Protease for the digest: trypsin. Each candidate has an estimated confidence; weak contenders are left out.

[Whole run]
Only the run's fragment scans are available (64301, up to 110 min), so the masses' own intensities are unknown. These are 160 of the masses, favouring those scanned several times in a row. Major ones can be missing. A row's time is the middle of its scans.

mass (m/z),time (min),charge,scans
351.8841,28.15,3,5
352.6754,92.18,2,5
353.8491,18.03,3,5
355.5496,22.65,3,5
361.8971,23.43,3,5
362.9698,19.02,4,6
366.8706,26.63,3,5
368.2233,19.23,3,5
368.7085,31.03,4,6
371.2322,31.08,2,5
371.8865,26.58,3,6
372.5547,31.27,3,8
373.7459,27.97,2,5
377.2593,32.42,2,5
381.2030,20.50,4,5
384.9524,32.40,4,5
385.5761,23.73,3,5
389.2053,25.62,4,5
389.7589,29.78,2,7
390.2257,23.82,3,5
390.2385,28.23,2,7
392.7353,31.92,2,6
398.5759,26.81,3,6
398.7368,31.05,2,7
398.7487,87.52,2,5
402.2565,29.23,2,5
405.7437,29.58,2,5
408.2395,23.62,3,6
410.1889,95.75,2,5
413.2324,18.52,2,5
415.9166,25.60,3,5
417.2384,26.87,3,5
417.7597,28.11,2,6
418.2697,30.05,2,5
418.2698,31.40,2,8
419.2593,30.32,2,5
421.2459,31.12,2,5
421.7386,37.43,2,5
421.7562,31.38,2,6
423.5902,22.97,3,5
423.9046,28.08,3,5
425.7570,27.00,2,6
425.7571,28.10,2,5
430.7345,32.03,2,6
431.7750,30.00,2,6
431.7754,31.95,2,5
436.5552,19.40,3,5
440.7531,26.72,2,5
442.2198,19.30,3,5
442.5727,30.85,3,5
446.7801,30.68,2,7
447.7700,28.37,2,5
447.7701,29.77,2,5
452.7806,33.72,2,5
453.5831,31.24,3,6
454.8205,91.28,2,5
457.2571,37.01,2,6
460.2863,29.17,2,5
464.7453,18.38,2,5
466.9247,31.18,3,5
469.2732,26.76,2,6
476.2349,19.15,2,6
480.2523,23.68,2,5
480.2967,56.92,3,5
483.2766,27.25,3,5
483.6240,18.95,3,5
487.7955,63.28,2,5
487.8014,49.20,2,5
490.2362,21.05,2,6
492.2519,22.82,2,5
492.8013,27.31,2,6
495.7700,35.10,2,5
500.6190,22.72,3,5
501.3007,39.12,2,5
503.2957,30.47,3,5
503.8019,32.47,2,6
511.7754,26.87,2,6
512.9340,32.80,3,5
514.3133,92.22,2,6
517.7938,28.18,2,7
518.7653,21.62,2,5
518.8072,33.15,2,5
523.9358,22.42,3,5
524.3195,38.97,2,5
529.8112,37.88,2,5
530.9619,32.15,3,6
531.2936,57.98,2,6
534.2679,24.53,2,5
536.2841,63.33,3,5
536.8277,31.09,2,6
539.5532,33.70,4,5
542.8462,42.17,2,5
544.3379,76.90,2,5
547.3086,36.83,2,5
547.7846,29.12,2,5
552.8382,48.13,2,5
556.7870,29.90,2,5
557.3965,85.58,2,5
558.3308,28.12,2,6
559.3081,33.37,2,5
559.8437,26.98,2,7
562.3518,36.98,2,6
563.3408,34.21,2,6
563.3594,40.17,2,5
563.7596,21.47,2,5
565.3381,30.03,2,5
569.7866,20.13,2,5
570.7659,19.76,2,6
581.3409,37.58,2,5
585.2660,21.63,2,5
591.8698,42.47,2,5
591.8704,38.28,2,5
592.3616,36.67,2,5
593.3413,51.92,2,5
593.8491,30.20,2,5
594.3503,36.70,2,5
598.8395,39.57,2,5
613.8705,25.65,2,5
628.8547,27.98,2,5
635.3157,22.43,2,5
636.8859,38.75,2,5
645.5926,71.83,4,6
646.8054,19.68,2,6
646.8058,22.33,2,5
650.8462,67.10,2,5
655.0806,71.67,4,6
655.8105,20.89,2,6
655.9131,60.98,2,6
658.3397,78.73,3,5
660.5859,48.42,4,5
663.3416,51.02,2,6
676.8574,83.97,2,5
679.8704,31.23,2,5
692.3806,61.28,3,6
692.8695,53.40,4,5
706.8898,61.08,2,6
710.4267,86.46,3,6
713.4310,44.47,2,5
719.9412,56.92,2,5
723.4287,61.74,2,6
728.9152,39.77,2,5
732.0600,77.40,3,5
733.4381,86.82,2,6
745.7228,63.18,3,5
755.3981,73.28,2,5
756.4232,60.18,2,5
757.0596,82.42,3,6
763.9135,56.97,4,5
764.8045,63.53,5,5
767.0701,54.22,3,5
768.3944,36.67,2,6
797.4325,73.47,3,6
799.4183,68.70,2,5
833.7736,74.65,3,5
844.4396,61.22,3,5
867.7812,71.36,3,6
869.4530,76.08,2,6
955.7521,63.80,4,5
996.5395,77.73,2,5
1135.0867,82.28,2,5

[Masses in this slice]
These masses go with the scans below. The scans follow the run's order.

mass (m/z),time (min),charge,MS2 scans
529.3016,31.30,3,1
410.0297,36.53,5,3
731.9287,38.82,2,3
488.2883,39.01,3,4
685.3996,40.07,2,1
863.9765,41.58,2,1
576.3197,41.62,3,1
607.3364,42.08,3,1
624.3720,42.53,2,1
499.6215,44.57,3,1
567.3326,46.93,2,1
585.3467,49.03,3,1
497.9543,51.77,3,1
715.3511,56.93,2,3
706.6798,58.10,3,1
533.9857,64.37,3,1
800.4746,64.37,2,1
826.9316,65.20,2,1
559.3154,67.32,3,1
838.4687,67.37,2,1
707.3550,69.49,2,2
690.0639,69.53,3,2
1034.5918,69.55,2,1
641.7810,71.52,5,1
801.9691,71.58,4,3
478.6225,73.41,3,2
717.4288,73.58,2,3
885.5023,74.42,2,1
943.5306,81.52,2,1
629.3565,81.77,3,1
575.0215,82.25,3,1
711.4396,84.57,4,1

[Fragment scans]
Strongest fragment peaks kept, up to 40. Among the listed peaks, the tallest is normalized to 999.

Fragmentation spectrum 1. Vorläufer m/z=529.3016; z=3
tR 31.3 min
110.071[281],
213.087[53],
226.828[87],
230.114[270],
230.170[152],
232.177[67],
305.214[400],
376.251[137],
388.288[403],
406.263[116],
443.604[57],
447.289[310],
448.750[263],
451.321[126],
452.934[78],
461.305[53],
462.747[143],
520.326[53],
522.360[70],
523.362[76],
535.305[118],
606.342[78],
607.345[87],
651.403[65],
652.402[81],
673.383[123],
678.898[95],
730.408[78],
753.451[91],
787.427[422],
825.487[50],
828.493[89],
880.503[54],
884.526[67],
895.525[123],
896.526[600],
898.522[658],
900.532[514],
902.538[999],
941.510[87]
Annotation: 230.114 y2+ +PN; 376.251 b1+ +(+304.21)-A; 447.289 b2+ +A; 673.383 b4+ +PE; 730.408 b5+ +G; 787.427 b6+ +G; 462.747 b7++ +H; 678.898 b8++ +K(+304.21); 213.087 y2-NH3+; 448.750 y6-NH3++; 110.071 imm H; 305.214 cleaved tag
Putative peptide: (+304.21)-AAPEGGHK(+304.21)PN [99%]

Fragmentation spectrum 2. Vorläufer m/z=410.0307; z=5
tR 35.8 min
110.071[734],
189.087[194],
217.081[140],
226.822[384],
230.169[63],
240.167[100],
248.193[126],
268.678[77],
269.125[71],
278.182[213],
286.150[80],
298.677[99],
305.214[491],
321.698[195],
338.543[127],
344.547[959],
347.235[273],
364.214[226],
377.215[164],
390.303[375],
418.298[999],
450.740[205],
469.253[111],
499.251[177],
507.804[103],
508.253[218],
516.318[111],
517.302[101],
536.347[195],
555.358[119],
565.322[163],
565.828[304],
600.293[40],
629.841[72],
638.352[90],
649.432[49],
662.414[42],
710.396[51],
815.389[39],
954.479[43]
Annotation: none
Putative peptide: none found

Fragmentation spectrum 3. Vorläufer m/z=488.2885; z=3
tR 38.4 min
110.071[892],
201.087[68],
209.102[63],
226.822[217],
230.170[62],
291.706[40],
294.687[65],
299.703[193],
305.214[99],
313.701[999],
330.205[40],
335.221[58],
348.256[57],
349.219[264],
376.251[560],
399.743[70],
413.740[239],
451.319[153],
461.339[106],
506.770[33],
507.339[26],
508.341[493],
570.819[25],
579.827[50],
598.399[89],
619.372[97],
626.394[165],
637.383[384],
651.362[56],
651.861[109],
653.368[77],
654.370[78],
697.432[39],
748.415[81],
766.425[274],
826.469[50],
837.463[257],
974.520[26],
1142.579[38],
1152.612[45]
Annotation: 451.319 y1+ +K(+304.21); 508.341 y2+ +G; 637.383 y3+ +E; 766.425 y4+ +E; 837.463 y5+ +A; 974.520 y6+ +H; 376.251 b1+ +(+304.21)-A; 626.394 b3+ +IH; 313.701 b3++; 697.432 b4+ +A; 349.219 b4++; 826.469 b5+ +E; 413.740 b5++; 506.770 b7++ +EG; 619.372 y3-H2O+; 748.415 y4-H2O+; 348.256 a1+; 461.339 a2+; 598.399 a3+; 201.087 int AE; 209.102 int HA; 110.071 imm H; 305.214 cleaved tag
Putative peptide: (+304.21)-AIHAEEGK(+304.21) [50%]; else (+304.21)-ALHAEEGK(+304.21) [50%]

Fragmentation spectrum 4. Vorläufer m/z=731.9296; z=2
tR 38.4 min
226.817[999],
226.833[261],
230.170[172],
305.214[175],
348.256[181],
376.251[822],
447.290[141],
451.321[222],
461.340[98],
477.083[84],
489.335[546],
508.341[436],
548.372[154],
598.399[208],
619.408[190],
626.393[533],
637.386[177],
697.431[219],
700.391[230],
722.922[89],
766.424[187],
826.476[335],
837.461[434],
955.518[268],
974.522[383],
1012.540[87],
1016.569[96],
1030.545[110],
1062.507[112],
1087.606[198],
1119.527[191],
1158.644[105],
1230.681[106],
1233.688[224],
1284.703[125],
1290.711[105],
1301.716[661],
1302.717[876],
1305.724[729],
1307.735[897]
Annotation: 451.321 y1+ +K(+304.21); 508.341 y2+ +G; 637.386 y3+ +E; 766.424 y4+ +E; 837.461 y5+ +A; 974.522 y6+ +H; 1087.606 y7+ +I; 376.251 b1+ +(+304.21)-A; 489.335 b2+ +I; 626.393 b3+ +H; 697.431 b4+ +A; 826.476 b5+ +E; 955.518 b6+ +E; 1012.540 b7+ +G; 348.256 a1+; 461.340 a2+; 598.399 a3+; 722.922 precursor-H2O++; 305.214 cleaved tag
Putative peptide: (+304.21)-AIHAEEGK(+304.21) [50%]; else (+304.21)-ALHAEEGK(+304.21) [50%]

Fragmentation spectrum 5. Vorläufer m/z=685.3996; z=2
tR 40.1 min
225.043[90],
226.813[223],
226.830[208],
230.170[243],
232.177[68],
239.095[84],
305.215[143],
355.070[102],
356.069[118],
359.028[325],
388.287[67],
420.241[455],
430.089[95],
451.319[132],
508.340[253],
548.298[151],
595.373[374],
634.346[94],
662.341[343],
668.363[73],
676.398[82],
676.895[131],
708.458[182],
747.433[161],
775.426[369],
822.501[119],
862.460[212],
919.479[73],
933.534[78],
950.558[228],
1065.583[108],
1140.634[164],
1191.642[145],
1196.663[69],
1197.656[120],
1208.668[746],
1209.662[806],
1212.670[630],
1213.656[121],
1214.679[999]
Annotation: 451.319 y1+ +K(+304.21); 508.340 y2+ +G; 595.373 y3+ +S; 708.458 y4+ +L; 822.501 y5+ +N; 950.558 y6+ +Q; 420.241 b1+ +(+304.21)-D; 548.298 b2+ +Q; 662.341 b3+ +N; 775.426 b4+ +L; 862.460 b5+ +S; 919.479 b6+ +G; 933.534 y6-NH3+; 634.346 a3+; 747.433 a4+; 676.398 precursor-H2O++; 305.215 cleaved tag; 676.895 precursor-H2O++ iso1
Putative peptide: (+304.21)-DQNLSGK(+304.21) [99%]

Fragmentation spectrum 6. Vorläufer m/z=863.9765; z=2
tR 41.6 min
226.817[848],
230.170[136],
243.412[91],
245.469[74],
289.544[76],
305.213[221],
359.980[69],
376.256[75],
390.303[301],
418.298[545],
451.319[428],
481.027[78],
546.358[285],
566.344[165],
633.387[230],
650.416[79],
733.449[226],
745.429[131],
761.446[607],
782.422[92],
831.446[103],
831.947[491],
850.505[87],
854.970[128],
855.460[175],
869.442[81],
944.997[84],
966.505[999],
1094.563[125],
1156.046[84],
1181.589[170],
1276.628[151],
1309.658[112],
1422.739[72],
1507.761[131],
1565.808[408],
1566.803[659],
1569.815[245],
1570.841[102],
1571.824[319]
Annotation: 451.319 y1+ +K(+304.21); 566.344 y2+ +D; 782.422 y4+ +SE; 869.442 y5+ +S; 966.505 y6+ +P; 1094.563 y7+ +Q; 1181.589 y8+ +S; 1309.658 y9+ +Q; 418.298 b1+ +(+304.21)-I; 546.358 b2+ +Q; 633.387 b3+ +S; 761.446 b4+ +Q; 1276.628 b9+; 390.303 a1+; 733.449 a4+; 854.970 precursor-H2O++; 855.460 precursor-NH3++; 305.213 cleaved tag
Putative peptide: (+304.21)-IQSQPSSEDK(+304.21) [99%]

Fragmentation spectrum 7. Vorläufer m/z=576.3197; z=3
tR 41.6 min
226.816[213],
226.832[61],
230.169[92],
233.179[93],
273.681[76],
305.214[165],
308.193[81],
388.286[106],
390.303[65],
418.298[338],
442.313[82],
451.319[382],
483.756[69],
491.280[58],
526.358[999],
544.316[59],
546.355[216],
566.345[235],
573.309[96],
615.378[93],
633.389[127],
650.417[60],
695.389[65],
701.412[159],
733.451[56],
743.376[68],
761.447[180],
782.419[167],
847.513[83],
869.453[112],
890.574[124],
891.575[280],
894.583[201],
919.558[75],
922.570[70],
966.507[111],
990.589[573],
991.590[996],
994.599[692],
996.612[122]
The same neutral mass as scan 6, in a different charge state and at about the same time. Shared peaks include scan 6's b2+, b3+, b4+, y1+, y2+, y4+, y5+ and y6+.
Annotation: 451.319 y1+ +K(+304.21); 566.345 y2+ +D; 695.389 y3+ +E; 782.419 y4+ +S; 869.453 y5+ +S; 966.507 y6+ +P; 483.756 y6++; 418.298 b1+ +(+304.21)-I; 546.355 b2+ +Q; 633.389 b3+ +S; 761.447 b4+ +Q; 615.378 b3-H2O+; 390.303 a1+; 733.451 a4+; 305.214 cleaved tag
Putative peptide: (+304.21)-IQSQPSSEDK(+304.21) [99%]

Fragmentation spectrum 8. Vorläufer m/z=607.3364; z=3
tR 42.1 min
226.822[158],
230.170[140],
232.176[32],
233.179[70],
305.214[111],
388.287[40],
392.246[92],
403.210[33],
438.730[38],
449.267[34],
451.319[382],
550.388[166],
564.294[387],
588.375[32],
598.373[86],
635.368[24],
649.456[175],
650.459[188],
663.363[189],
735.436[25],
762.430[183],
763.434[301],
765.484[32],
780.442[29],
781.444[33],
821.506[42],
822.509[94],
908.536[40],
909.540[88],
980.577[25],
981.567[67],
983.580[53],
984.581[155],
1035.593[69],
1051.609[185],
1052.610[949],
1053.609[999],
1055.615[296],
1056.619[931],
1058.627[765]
Annotation: 451.319 y1+ +K(+304.21); 588.375 y2+ +H; 403.210 b4++; 438.730 b5++ +A; 564.294 y7-NH3++; 305.214 cleaved tag
Putative peptide: (+304.21)-HYAEALNEHK(+304.21) [90%]

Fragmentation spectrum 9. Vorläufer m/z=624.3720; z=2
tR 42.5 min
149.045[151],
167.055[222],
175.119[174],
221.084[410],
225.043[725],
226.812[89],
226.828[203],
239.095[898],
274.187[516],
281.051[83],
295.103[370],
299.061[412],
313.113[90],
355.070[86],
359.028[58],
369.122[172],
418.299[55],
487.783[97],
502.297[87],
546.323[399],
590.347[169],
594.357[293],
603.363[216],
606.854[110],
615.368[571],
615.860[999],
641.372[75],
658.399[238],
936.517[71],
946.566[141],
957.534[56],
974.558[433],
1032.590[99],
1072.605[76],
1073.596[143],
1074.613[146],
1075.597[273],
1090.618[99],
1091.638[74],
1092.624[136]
Annotation: 175.119 y1+ +R; 274.187 y2+ +V; 502.297 y4+ +VE; 658.399 y5+ +R; 418.299 b1+ +(+304.21)-L; 590.347 b3+ +GD; 974.558 b6+ +RVE; 487.783 b6++; 641.372 y5-NH3+; 957.534 b6-NH3+; 946.566 a6+; 615.368 precursor-H2O++; 615.860 precursor-NH3++
Putative peptide: (+304.21)-LGDRVEVR [95%]

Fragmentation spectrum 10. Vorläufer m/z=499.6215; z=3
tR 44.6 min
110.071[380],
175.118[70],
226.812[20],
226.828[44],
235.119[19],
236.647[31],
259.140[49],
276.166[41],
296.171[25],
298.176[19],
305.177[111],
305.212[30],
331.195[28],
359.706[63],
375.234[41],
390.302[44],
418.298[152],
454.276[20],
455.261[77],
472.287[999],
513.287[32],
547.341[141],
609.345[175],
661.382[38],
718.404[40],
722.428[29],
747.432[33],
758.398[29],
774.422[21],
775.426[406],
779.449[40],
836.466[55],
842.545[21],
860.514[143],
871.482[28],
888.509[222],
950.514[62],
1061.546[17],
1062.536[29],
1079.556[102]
Annotation: 175.118 y1+ +R; 276.166 y2+ +T; 375.234 y3+ +V; 472.287 y4+ +P; 236.647 y4++; 609.345 y5+ +H; 305.177 y5++; 722.428 y6+ +L; 779.449 y7+ +G; 836.466 y8+ +G; 950.514 y9+ +N; 1079.556 y10+ +E; 418.298 b1+ +(+304.21)-I; 547.341 b2+ +E; 661.382 b3+ +N; 718.404 b4+ +G; 775.426 b5+ +G; 888.509 b6+ +L; 513.287 b7++ +H; 259.140 y2-NH3+; 454.276 y4-H2O+; 455.261 y4-NH3+; 296.171 y5-H2O++; 1061.546 y10-H2O+; 1062.536 y10-NH3+; 758.398 b5-NH3+; 871.482 b6-NH3+; 390.302 a1+; 747.432 a5+; 860.514 a6+; 235.119 int HP; 298.176 int PVT; 110.071 imm H; 305.212 cleaved tag
Putative peptide: (+304.21)-IENGGLHPVTR [99%]

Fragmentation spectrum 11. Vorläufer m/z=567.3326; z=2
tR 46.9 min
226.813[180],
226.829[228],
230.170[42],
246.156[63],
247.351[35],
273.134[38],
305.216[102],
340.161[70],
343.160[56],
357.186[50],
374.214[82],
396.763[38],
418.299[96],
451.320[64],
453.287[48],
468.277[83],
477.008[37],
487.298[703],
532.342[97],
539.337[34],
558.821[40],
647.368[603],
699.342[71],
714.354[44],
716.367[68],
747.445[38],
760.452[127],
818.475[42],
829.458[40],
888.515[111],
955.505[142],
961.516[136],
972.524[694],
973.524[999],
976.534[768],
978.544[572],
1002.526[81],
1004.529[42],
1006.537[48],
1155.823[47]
Annotation: 246.156 y2+ +AR; 374.214 y3+ +Q; 487.298 y4+ +I; 716.367 y6+ +ND; 418.299 b1+ +(+304.21)-L; 532.342 b2+ +N; 647.368 b3+ +D; 760.452 b4+ +I; 888.515 b5+ +Q; 357.186 y3-NH3+; 699.342 y6-NH3+; 558.821 precursor-NH3++; 343.160 int NDI; 305.216 cleaved tag
Putative peptide: (+304.21)-LNDIQAR [98%]

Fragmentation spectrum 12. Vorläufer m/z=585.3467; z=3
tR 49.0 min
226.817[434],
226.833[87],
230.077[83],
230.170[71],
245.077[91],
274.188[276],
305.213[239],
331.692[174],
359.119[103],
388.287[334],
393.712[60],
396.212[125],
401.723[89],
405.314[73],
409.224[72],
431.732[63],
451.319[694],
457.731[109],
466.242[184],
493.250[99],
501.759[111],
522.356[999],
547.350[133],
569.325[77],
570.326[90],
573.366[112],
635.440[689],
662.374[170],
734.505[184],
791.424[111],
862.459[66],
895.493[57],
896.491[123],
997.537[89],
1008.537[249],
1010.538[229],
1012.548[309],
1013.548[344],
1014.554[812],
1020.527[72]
Annotation: 451.319 y1+ +K(+304.21); 522.356 y2+ +A; 635.440 y3+ +L; 734.505 y4+ +V; 547.350 b2+ +K(+304.21)N; 662.374 b3+ +D; 331.692 b3++; 791.424 b4+ +E; 396.212 b4++; 862.459 b5+ +A; 431.732 b5++; 1020.527 b7+ +SA; 466.242 b6-H2O++; 501.759 b7-H2O++; 405.314 a1+; 230.077 int ND; 245.077 int DE; 359.119 int NDE; 305.213 cleaved tag
Putative peptide: K(+304.21)NDEASAVLAK(+304.21) [90%]; else (+304.21)-KNDEASAVLAK(+304.21) [5%]

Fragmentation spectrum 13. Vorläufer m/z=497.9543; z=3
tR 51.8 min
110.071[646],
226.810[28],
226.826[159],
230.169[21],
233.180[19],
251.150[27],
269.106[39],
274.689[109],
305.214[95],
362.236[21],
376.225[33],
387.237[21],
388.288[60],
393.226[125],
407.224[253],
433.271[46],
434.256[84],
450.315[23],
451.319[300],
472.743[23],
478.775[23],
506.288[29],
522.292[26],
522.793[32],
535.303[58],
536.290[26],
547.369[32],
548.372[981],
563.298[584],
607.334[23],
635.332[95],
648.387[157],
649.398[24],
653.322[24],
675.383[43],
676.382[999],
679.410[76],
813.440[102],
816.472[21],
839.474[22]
Annotation: 451.319 y1+ +K(+304.21); 548.372 y2+ +P; 274.689 y2++; 679.410 y3+ +M; 816.472 y4+ +H; 434.256 b1+ +(+304.21)-E; 563.298 b2+ +E; 676.382 b3+ +I; 813.440 b4+ +H; 407.224 b4++; 472.743 b5++ +M; 535.303 a2+; 648.387 a3+; 251.150 int IH; 269.106 int HM; 110.071 imm H; 305.214 cleaved tag
Putative peptide: (+304.21)-EEIHMPK(+304.21) [99%]

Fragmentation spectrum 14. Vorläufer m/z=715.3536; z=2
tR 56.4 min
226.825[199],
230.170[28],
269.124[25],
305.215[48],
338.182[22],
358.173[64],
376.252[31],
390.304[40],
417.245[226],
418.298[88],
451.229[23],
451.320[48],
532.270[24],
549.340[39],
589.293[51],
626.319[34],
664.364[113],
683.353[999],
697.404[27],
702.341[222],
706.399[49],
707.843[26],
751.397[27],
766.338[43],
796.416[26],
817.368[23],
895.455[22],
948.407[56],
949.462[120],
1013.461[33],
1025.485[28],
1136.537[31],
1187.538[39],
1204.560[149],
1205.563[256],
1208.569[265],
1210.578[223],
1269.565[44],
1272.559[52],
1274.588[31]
Annotation: 417.245 y3+ +LER; 532.270 y4+ +D; 766.338 y6+ +SM(+15.99); 418.298 b1+ +(+304.21)-L; 549.340 b2+ +M; 664.364 b3+ +D; 751.397 b4+ +S; 1013.461 b6+ +M(+15.99)D; 702.341 y6-CH4SO+; 817.368 y7-CH4SO+; 948.407 y8-CH4SO+; 949.462 b6-CH4SO+; 390.304 a1+; 683.353 precursor-CH4SO++; 305.215 cleaved tag
Putative peptide: (+304.21)-LMDSM(+15.99)DLER [99%]

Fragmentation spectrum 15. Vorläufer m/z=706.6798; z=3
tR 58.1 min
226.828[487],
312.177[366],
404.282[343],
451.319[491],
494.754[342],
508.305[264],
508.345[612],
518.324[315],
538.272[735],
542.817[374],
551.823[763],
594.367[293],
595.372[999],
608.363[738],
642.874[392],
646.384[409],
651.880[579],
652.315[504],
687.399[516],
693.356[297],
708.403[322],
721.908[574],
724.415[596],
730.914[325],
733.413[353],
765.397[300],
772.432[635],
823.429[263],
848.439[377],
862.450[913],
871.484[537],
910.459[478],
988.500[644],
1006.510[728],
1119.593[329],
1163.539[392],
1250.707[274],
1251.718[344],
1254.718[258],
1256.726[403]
Annotation: 708.403 y6+; 823.429 y7+ +D; 910.459 y8+ +S; 693.356 b3+ +(+304.21)-MQE
Putative peptide: (+304.21)-MQEYTNHSDTTFALR [90%]
Probable second peptide in the scan: (+304.21)-DK(+304.21)YSISASTVGDEPLNPEHR (4+, m/z 706.62): 312.177 y2+; 538.272 y4+; 652.315 y5+; 765.397 y6+; 862.450 y7+; 1163.539 y10+

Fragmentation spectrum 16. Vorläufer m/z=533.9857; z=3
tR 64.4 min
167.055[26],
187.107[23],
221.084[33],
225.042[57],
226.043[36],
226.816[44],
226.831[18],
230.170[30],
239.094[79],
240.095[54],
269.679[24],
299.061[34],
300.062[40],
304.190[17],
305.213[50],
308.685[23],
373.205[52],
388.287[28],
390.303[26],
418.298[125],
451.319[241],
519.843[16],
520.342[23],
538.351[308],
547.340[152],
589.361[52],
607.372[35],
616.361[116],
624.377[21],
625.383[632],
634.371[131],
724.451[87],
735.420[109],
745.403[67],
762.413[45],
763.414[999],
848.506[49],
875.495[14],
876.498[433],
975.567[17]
Annotation: 451.319 y1+ +K(+304.21); 538.351 y2+ +S; 269.679 y2++; 625.383 y3+ +S; 724.451 y4+ +V; 418.298 b1+ +(+304.21)-I; 547.340 b2+ +E; 634.371 b3+ +S; 763.414 b4+ +E; 876.498 b5+ +L; 975.567 b6+ +V; 520.342 y2-H2O+; 607.372 y3-H2O+; 304.190 y3-H2O++; 616.361 b3-H2O+; 745.403 b4-H2O+; 390.303 a1+; 735.420 a4+; 848.506 a5+; 187.107 int VS; 305.213 cleaved tag
Putative peptide: (+304.21)-IESELVSSK(+304.21) [99%]

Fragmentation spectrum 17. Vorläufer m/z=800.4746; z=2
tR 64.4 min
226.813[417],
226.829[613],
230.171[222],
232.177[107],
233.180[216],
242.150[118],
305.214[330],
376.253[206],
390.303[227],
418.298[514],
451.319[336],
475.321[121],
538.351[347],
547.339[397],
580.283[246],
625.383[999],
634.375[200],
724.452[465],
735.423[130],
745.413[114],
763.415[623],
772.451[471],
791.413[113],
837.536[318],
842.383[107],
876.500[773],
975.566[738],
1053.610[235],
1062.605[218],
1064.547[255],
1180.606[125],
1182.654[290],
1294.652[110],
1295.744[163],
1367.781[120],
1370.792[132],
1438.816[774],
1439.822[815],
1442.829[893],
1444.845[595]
The same neutral mass as scan 16, at another charge and at about the same time. The peaks in common include that scan's b3+, b4+, b5+, b6+, y1+, y2+, y3+ and y4+.
Annotation: 451.319 y1+ +K(+304.21); 538.351 y2+ +S; 625.383 y3+ +S; 724.452 y4+ +V; 837.536 y5+ +L; 1053.610 y7+ +SE; 1182.654 y8+ +E; 418.298 b1+ +(+304.21)-I; 547.339 b2+ +E; 634.375 b3+ +S; 763.415 b4+ +E; 876.500 b5+ +L; 975.566 b6+ +V; 1062.605 b7+ +S; 390.303 a1+; 735.423 a4+; 305.214 cleaved tag
Putative peptide: (+304.21)-IESELVSSK(+304.21) [99%]

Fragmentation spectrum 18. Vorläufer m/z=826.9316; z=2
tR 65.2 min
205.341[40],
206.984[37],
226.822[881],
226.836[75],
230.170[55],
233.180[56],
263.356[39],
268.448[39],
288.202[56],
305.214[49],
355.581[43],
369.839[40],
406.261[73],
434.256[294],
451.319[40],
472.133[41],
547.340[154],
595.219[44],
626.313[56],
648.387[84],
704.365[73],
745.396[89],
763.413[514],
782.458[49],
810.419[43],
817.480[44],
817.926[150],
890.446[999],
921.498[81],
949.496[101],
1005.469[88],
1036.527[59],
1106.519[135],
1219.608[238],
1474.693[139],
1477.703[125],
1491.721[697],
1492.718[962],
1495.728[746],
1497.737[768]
Annotation: 288.202 y2+ +LR; 704.365 y6+; 890.446 y7+ +W; 1005.469 y8+ +D; 1106.519 y9+ +T; 1219.608 y10+ +L; 434.256 b1+ +(+304.21)-E; 547.340 b2+ +L; 648.387 b3+ +T; 763.413 b4+ +D; 949.496 b5+ +W; 1036.527 b6+ +S; 745.396 b4-H2O+; 406.261 a1+; 921.498 a5+; 817.926 precursor-H2O++; 305.214 cleaved tag
Putative peptide: (+304.21)-ELTDWSNTNLR [99%]

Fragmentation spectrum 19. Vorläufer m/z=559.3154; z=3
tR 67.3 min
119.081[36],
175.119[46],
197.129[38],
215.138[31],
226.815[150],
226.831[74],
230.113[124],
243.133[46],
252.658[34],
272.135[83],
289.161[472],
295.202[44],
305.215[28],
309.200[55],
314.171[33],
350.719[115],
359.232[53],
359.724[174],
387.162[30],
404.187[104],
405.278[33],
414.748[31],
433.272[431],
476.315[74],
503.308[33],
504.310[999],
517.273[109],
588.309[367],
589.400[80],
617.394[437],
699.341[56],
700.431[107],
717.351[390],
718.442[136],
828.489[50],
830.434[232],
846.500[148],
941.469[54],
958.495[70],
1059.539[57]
Annotation: 175.119 y1+ +R; 289.161 y2+ +N; 404.187 y3+ +D; 517.273 y4+ +L; 588.309 y5+ +A; 717.351 y6+ +E; 830.434 y7+ +L; 958.495 y8+ +Q; 1059.539 y9+ +T; 433.272 b1+ +(+304.21)-Q; 504.310 b2+ +A; 617.394 b3+ +I; 718.442 b4+ +T; 846.500 b5+ +Q; 272.135 y2-NH3+; 387.162 y3-NH3+; 699.341 y6-H2O+; 941.469 y8-NH3+; 700.431 b4-H2O+; 828.489 b5-H2O+; 405.278 a1+; 476.315 a2+; 589.400 a3+; 197.129 int IT-H2O; 215.138 int IT; 230.113 int TQ; 243.133 int LE; 314.171 int LEA; 305.215 cleaved tag
Putative peptide: (+304.21)-QAITQLEALDNR [99%]

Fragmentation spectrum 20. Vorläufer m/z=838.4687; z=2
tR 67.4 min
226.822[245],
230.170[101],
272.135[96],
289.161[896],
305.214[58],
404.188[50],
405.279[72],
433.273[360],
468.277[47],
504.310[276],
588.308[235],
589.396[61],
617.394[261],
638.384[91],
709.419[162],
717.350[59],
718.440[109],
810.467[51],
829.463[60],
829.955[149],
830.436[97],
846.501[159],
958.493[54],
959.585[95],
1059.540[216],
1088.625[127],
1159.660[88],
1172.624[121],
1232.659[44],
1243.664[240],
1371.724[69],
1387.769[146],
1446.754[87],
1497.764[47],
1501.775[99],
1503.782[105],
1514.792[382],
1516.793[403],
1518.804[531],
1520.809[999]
The same neutral mass as scan 19, at another charge and at about the same time. Shared peaks include scan 19's b5+, y2+, y3+, y5+, y6+, y7+, y8+ and y9+.
Annotation: 289.161 y2+ +NR; 404.188 y3+ +D; 588.308 y5+ +AL; 717.350 y6+ +E; 830.436 y7+ +L; 958.493 y8+ +Q; 1059.540 y9+ +T; 1172.624 y10+ +I; 1243.664 y11+ +A; 433.273 b1+ +(+304.21)-Q; 504.310 b2+ +A; 617.394 b3+ +I; 718.440 b4+ +T; 846.501 b5+ +Q; 959.585 b6+ +L; 1088.625 b7+ +E; 1159.660 b8+ +A; 1387.769 b10+ +LD; 272.135 y2-NH3+; 405.279 a1+; 589.396 a3+; 829.463 precursor-H2O++; 829.955 precursor-NH3++; 305.214 cleaved tag
Putative peptide: (+304.21)-QAITQLEALDNR [99%]

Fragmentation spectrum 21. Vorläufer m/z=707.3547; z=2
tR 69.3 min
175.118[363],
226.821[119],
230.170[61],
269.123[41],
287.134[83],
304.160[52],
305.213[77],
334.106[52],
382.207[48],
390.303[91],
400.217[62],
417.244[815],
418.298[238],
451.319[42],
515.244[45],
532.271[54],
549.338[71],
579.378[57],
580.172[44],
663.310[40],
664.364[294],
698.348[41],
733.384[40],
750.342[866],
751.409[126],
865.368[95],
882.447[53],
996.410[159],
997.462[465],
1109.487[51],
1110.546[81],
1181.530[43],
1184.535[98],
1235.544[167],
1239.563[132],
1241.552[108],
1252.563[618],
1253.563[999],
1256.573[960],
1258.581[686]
Compared with scan 14, the neutral mass is about 16.00 Da lighter. The peaks in common include scan 14's b1+, b2+, b3+, y3+ and y4+. Moved by the same mass: scan 14's b6+ to 997.462, y6+ to 750.342.
Annotation: 175.118 y1+ +R; 304.160 y2+ +E; 417.244 y3+ +L; 532.271 y4+ +D; 663.310 y5+ +M; 750.342 y6+ +S; 865.368 y7+ +D; 996.410 y8+ +M; 418.298 b1+ +(+304.21)-L; 549.338 b2+ +M; 664.364 b3+ +D; 997.462 b6+ +SMD; 1110.546 b7+ +L; 287.134 y2-NH3+; 400.217 y3-NH3+; 515.244 y4-NH3+; 733.384 b4-H2O+; 390.303 a1+; 698.348 precursor-H2O++; 334.106 int MDS; 305.213 cleaved tag
Putative peptide: (+304.21)-LMDSMDLER [99%]

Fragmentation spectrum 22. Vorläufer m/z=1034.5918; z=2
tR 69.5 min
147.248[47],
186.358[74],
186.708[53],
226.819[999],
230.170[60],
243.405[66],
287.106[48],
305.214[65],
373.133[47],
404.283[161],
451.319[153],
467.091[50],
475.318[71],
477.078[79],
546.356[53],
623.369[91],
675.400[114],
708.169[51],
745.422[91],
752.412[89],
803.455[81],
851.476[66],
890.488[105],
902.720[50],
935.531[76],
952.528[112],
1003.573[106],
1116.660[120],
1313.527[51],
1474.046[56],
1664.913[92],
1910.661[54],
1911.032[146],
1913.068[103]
Annotation: 451.319 y1+ +K(+304.21); 623.369 y3+ +GD; 752.412 y4+ +E; 851.476 y5+ +V; 952.528 y6+ +T; 1664.913 y13+; 404.283 b1+ +(+304.21)-V; 475.318 b2+ +A; 546.356 b3+ +A; 675.400 b4+ +E; 803.455 b5+ +Q; 890.488 b6+ +S; 1003.573 b7+ +L; 1116.660 b8+ +I; 305.214 cleaved tag
Putative peptide: (+304.21)-VAAEQSLITVEGDK(+304.21) [99%]

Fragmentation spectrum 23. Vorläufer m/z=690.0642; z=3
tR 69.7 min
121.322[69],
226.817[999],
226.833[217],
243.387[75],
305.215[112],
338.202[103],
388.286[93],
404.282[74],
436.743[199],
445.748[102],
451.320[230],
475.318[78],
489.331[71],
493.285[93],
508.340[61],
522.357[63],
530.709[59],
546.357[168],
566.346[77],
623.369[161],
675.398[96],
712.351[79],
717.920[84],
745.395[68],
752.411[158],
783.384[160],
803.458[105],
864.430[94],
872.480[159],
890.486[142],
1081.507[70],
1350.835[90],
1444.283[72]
The same neutral mass as scan 22, in a different charge state and at about the same time. Shared peaks include that scan's b2+, b3+, b4+, b5+, b6+, y1+, y3+ and y4+.
Annotation: 451.320 y1+ +K(+304.21); 566.346 y2+ +D; 623.369 y3+ +G; 752.411 y4+ +E; 404.282 b1+ +(+304.21)-V; 475.318 b2+ +A; 546.357 b3+ +A; 675.398 b4+ +E; 803.458 b5+ +Q; 890.486 b6+ +S; 872.480 b6-H2O+; 305.215 cleaved tag
Putative peptide: (+304.21)-VAAEQSLITVEGDK(+304.21) [99%]

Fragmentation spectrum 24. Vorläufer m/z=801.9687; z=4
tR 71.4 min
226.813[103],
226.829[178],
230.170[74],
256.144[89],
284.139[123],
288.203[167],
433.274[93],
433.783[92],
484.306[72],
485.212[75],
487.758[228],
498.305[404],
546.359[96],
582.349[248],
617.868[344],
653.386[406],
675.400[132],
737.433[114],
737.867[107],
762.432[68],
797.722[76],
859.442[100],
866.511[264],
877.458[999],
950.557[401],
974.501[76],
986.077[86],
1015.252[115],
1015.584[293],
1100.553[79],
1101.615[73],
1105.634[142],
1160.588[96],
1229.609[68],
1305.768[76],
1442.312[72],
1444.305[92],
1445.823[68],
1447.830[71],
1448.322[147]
Annotation: 288.203 y2+ +IR; 1101.615 y9+; 866.511 y12++ +PTK(+304.21); 950.557 y14++ +PA; 986.077 y15++ +A; 1105.634 y18++ +PAA; 433.783 b2++ +(+304.21)-K(+304.21)E; 498.305 b3++ +E; 582.349 b5++ +PA; 617.868 b6++ +A; 1305.768 b7+ +A; 653.386 b7++; 737.433 b9++ +PA; 797.722 precursor-NH3++++
Putative peptide: (+304.21)-K(+304.21)EEPAAAPAPTK(+304.21)EEVLLTEIR [90%]

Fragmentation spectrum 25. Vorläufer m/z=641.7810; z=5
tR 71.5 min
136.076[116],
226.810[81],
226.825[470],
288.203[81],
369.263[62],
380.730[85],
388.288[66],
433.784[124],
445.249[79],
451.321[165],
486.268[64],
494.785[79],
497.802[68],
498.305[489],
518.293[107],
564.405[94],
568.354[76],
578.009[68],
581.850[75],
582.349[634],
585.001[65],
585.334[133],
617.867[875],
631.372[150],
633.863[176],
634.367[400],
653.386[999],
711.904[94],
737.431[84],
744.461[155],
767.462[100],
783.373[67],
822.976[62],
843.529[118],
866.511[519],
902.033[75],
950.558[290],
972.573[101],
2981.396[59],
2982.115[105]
The same neutral mass as scan 24, in a different charge state and at about the same time. Shared peaks include scan 24's b3++, b5++, b6++, b7++, b9++, y2+, y12++ and y14++.
Annotation: 288.203 y2+ +IR; 518.293 y4+ +TE; 631.372 y5+ +L; 744.461 y6+ +L; 843.529 y7+ +V; 972.573 y8+ +E; 767.462 y10++ +K(+304.21)E; 866.511 y12++ +PT; 578.009 y12+++; 902.033 y13++ +A; 950.558 y14++ +P; 369.263 b1++ +(+304.21)-K(+304.21); 433.784 b2++ +E; 498.305 b3++ +E; 582.349 b5++ +PA; 617.867 b6++ +A; 653.386 b7++ +A; 737.431 b9++ +PA
Putative peptide: (+304.21)-K(+304.21)EEPAAAPAPTK(+304.21)EEVLLTEIR [99%]

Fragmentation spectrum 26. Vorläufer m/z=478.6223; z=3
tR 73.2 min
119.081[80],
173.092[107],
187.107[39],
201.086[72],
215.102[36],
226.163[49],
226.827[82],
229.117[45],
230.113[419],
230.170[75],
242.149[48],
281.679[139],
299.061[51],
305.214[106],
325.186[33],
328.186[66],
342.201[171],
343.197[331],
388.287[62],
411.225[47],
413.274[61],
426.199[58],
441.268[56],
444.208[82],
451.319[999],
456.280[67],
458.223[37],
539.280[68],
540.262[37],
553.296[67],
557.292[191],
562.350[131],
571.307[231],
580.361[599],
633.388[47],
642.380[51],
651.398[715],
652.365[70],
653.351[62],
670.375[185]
Annotation: 451.319 y1+ +K(+304.21); 226.163 y1++; 580.361 y2+ +E; 651.398 y3+ +A; 230.113 b2+ +TQ; 343.197 b3+ +L; 456.280 b4+ +I; 571.307 b5+ +D; 670.375 b6+ +V; 562.350 y2-H2O+; 281.679 y2-H2O++; 633.388 y3-H2O+; 325.186 b3-H2O+; 553.296 b5-H2O+; 652.365 b6-H2O+; 653.351 b6-NH3+; 642.380 a6+; 173.092 int AE-CO; 187.107 int DV-CO; 201.086 int AE; 215.102 int DV; 229.117 int ID; 242.149 int QL; 328.186 int IDV; 342.201 int LID; 441.268 int LIDV; 305.214 cleaved tag
Putative peptide: TQLIDVIAEK(+304.21) [99%]

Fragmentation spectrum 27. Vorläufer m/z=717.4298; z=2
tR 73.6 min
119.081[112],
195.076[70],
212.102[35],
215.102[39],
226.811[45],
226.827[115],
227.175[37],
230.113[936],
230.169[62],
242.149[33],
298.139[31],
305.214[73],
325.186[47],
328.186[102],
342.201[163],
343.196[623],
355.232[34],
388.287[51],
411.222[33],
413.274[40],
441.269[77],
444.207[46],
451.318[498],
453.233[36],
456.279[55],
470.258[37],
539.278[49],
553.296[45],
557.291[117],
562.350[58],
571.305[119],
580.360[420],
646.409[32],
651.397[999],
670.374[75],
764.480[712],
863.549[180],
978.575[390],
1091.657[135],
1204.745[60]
Same neutral mass as scan 26, at another charge and at about the same time. Shared peaks include scan 26's b2+, b3+, b4+, b5+, b6+, y1+, y2+ and y3+.
Annotation: 451.318 y1+ +K(+304.21); 580.360 y2+ +E; 651.397 y3+ +A; 764.480 y4+ +I; 863.549 y5+ +V; 978.575 y6+ +D; 1091.657 y7+ +I; 1204.745 y8+ +L; 230.113 b2+ +TQ; 343.196 b3+ +L; 456.279 b4+ +I; 571.305 b5+ +D; 670.374 b6+ +V; 562.350 y2-H2O+; 212.102 b2-H2O+; 325.186 b3-H2O+; 553.296 b5-H2O+; 215.102 int DV; 227.175 int LI; 242.149 int QL; 328.186 int IDV; 342.201 int LID; 355.232 int QLI; 441.269 int LIDV; 470.258 int QLID; 305.214 cleaved tag
Putative peptide: TQLIDVIAEK(+304.21) [99%]

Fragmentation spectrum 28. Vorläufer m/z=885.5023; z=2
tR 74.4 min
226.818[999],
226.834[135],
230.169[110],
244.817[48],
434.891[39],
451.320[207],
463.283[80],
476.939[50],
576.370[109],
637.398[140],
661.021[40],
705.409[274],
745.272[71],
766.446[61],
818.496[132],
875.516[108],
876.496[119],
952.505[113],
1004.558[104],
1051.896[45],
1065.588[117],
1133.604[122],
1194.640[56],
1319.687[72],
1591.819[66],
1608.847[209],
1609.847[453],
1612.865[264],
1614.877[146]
Annotation: 451.320 y1+ +K(+304.21); 637.398 y2+ +W; 766.446 y3+ +E; 952.505 y5+ +GE; 1065.588 y6+ +L; 1194.640 y7+ +E; 463.283 b2+ +(+304.21)-GT; 576.370 b3+ +L; 705.409 b4+ +E; 818.496 b5+ +L; 875.516 b6+ +G; 1004.558 b7+ +E; 1133.604 b8+ +E; 1319.687 b9+ +W; 876.496 precursor-H2O++
Putative peptide: (+304.21)-GTLELGEEWK(+304.21) [99%]

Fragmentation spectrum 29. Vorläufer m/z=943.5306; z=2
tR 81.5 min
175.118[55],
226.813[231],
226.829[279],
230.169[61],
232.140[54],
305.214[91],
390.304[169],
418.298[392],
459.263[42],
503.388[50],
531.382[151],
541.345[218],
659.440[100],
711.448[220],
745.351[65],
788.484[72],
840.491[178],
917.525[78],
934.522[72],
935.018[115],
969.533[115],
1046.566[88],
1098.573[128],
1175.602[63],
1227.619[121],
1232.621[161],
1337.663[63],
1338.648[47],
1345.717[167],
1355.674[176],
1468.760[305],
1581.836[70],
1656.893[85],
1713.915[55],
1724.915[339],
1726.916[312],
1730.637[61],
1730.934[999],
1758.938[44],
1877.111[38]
Annotation: 175.118 y1+ +R; 232.140 y2+ +G; 541.345 y5+ +PLV; 711.448 y7+ +GL; 840.491 y8+ +E; 969.533 y9+ +E; 1098.573 y10+ +E; 1227.619 y11+ +E; 1355.674 y12+ +Q; 1468.760 y13+ +L; 418.298 b1+ +(+304.21)-L; 531.382 b2+ +L; 659.440 b3+ +Q; 788.484 b4+ +E; 917.525 b5+ +E; 1046.566 b6+ +E; 1175.602 b7+ +E; 1232.621 b8+ +G; 1345.717 b9+ +L; 1337.663 y12-H2O+; 1338.648 y12-NH3+; 390.304 a1+; 503.388 a2+; 934.522 precursor-H2O++; 935.018 precursor-NH3++; 305.214 cleaved tag
Putative peptide: (+304.21)-LLQEEEEGLPLVGR [99%]

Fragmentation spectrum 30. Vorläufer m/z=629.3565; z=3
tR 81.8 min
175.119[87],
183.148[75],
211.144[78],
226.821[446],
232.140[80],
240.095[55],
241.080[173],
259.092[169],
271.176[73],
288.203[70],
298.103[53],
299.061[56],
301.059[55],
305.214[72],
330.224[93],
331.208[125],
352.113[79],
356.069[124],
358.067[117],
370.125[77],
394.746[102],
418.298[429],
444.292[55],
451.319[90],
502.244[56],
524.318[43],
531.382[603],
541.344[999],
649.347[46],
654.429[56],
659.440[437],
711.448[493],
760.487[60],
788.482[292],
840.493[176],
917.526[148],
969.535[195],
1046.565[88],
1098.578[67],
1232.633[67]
The same neutral mass as scan 29, in a different charge state and at about the same time. The peaks in common include that scan's b8+, y1+, y2+, y5+, y7+, y8+, y9+ and y10+.
Annotation: 175.119 y1+ +R; 232.140 y2+ +G; 331.208 y3+ +V; 444.292 y4+ +L; 541.344 y5+ +P; 271.176 y5++; 654.429 y6+ +L; 711.448 y7+ +G; 840.493 y8+ +E; 969.535 y9+ +E; 1098.578 y10+ +E; 418.298 b1+ +(+304.21)-L; 531.382 b2+ +L; 659.440 b3+ +Q; 788.482 b4+ +E; 917.526 b5+ +E; 1046.565 b6+ +E; 1232.633 b8+ +EG; 524.318 y5-NH3+; 760.487 a4+; 183.148 int LP-CO; 211.144 int LP; 241.080 int EE-H2O; 259.092 int EE; 305.214 cleaved tag
Putative peptide: (+304.21)-LLQEEEEGLPLVGR [99%]

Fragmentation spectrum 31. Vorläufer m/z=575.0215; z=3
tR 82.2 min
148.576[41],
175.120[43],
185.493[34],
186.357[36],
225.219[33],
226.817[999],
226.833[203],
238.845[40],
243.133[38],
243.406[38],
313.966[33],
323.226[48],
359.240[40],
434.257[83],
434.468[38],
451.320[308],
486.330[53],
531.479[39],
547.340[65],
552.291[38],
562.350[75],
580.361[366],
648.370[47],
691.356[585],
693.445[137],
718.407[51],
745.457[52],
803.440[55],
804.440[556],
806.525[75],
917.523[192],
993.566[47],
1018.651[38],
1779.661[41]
Annotation: 451.320 y1+ +K(+304.21); 580.361 y2+ +E; 693.445 y3+ +L; 806.525 y4+ +L; 434.257 b1+ +(+304.21)-E; 691.356 b4+ +AAD; 804.440 b5+ +I; 917.523 b6+ +I; 562.350 y2-H2O+; 243.133 int LE
Putative peptide: (+304.21)-EAADIILLEK(+304.21) [99%]

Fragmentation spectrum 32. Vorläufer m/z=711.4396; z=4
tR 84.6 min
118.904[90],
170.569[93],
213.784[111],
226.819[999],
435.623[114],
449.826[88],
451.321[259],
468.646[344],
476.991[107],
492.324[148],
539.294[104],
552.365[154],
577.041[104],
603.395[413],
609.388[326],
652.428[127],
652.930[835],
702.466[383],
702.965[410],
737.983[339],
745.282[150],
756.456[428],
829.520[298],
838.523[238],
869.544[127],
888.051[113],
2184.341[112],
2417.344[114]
Annotation: 451.321 y1+ +K(+304.21); 552.365 y2+ +T; 609.388 y3+ +G; 756.456 y4+ +F; 869.544 y5+ +I; 603.395 b7++; 652.930 b8++ +V; 702.466 b9++ +V; 737.983 b10++ +A; 838.523 b13++ +GSG; 888.051 b14++ +V; 829.520 b13-H2O++; 702.965 b9++ iso1
Putative peptide: (+304.21)-K(+304.21)LGAAGVVVAGSGVQAIFGTK(+304.21) [99%]

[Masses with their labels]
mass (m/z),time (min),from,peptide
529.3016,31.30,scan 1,(+304.21)-AAPEGGHK(+304.21)PN
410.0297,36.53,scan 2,unlabelled
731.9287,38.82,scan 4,(+304.21)-AIHAEEGK(+304.21) (I or L uncertain)
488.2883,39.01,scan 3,(+304.21)-AIHAEEGK(+304.21) (I or L uncertain)
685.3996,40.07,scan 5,(+304.21)-DQNLSGK(+304.21)
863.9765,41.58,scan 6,(+304.21)-IQSQPSSEDK(+304.21)
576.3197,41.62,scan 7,(+304.21)-IQSQPSSEDK(+304.21)
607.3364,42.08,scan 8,(+304.21)-HYAEALNEHK(+304.21)
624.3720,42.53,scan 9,(+304.21)-LGDRVEVR
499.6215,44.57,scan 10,(+304.21)-IENGGLHPVTR
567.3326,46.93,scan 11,(+304.21)-LNDIQAR
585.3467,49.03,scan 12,K(+304.21)NDEASAVLAK(+304.21) (site uncertain)
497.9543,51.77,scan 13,(+304.21)-EEIHMPK(+304.21)
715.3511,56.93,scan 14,(+304.21)-LMDSM(+15.99)DLER
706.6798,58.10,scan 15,(+304.21)-MQEYTNHSDTTFALR
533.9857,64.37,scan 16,(+304.21)-IESELVSSK(+304.21)
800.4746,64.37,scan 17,(+304.21)-IESELVSSK(+304.21)
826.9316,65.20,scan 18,(+304.21)-ELTDWSNTNLR
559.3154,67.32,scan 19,(+304.21)-QAITQLEALDNR
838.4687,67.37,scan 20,(+304.21)-QAITQLEALDNR
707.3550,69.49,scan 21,(+304.21)-LMDSMDLER
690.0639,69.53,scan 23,(+304.21)-VAAEQSLITVEGDK(+304.21)
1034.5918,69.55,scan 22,(+304.21)-VAAEQSLITVEGDK(+304.21)
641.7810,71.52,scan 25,(+304.21)-K(+304.21)EEPAAAPAPTK(+304.21)EEVLLTEIR
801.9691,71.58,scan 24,(+304.21)-K(+304.21)EEPAAAPAPTK(+304.21)EEVLLTEIR
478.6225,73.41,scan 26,TQLIDVIAEK(+304.21)
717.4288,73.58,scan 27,TQLIDVIAEK(+304.21)
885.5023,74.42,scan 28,(+304.21)-GTLELGEEWK(+304.21)
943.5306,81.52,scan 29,(+304.21)-LLQEEEEGLPLVGR
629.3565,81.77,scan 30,(+304.21)-LLQEEEEGLPLVGR
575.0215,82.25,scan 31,(+304.21)-EAADIILLEK(+304.21)
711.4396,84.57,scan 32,(+304.21)-K(+304.21)LGAAGVVVAGSGVQAIFGTK(+304.21)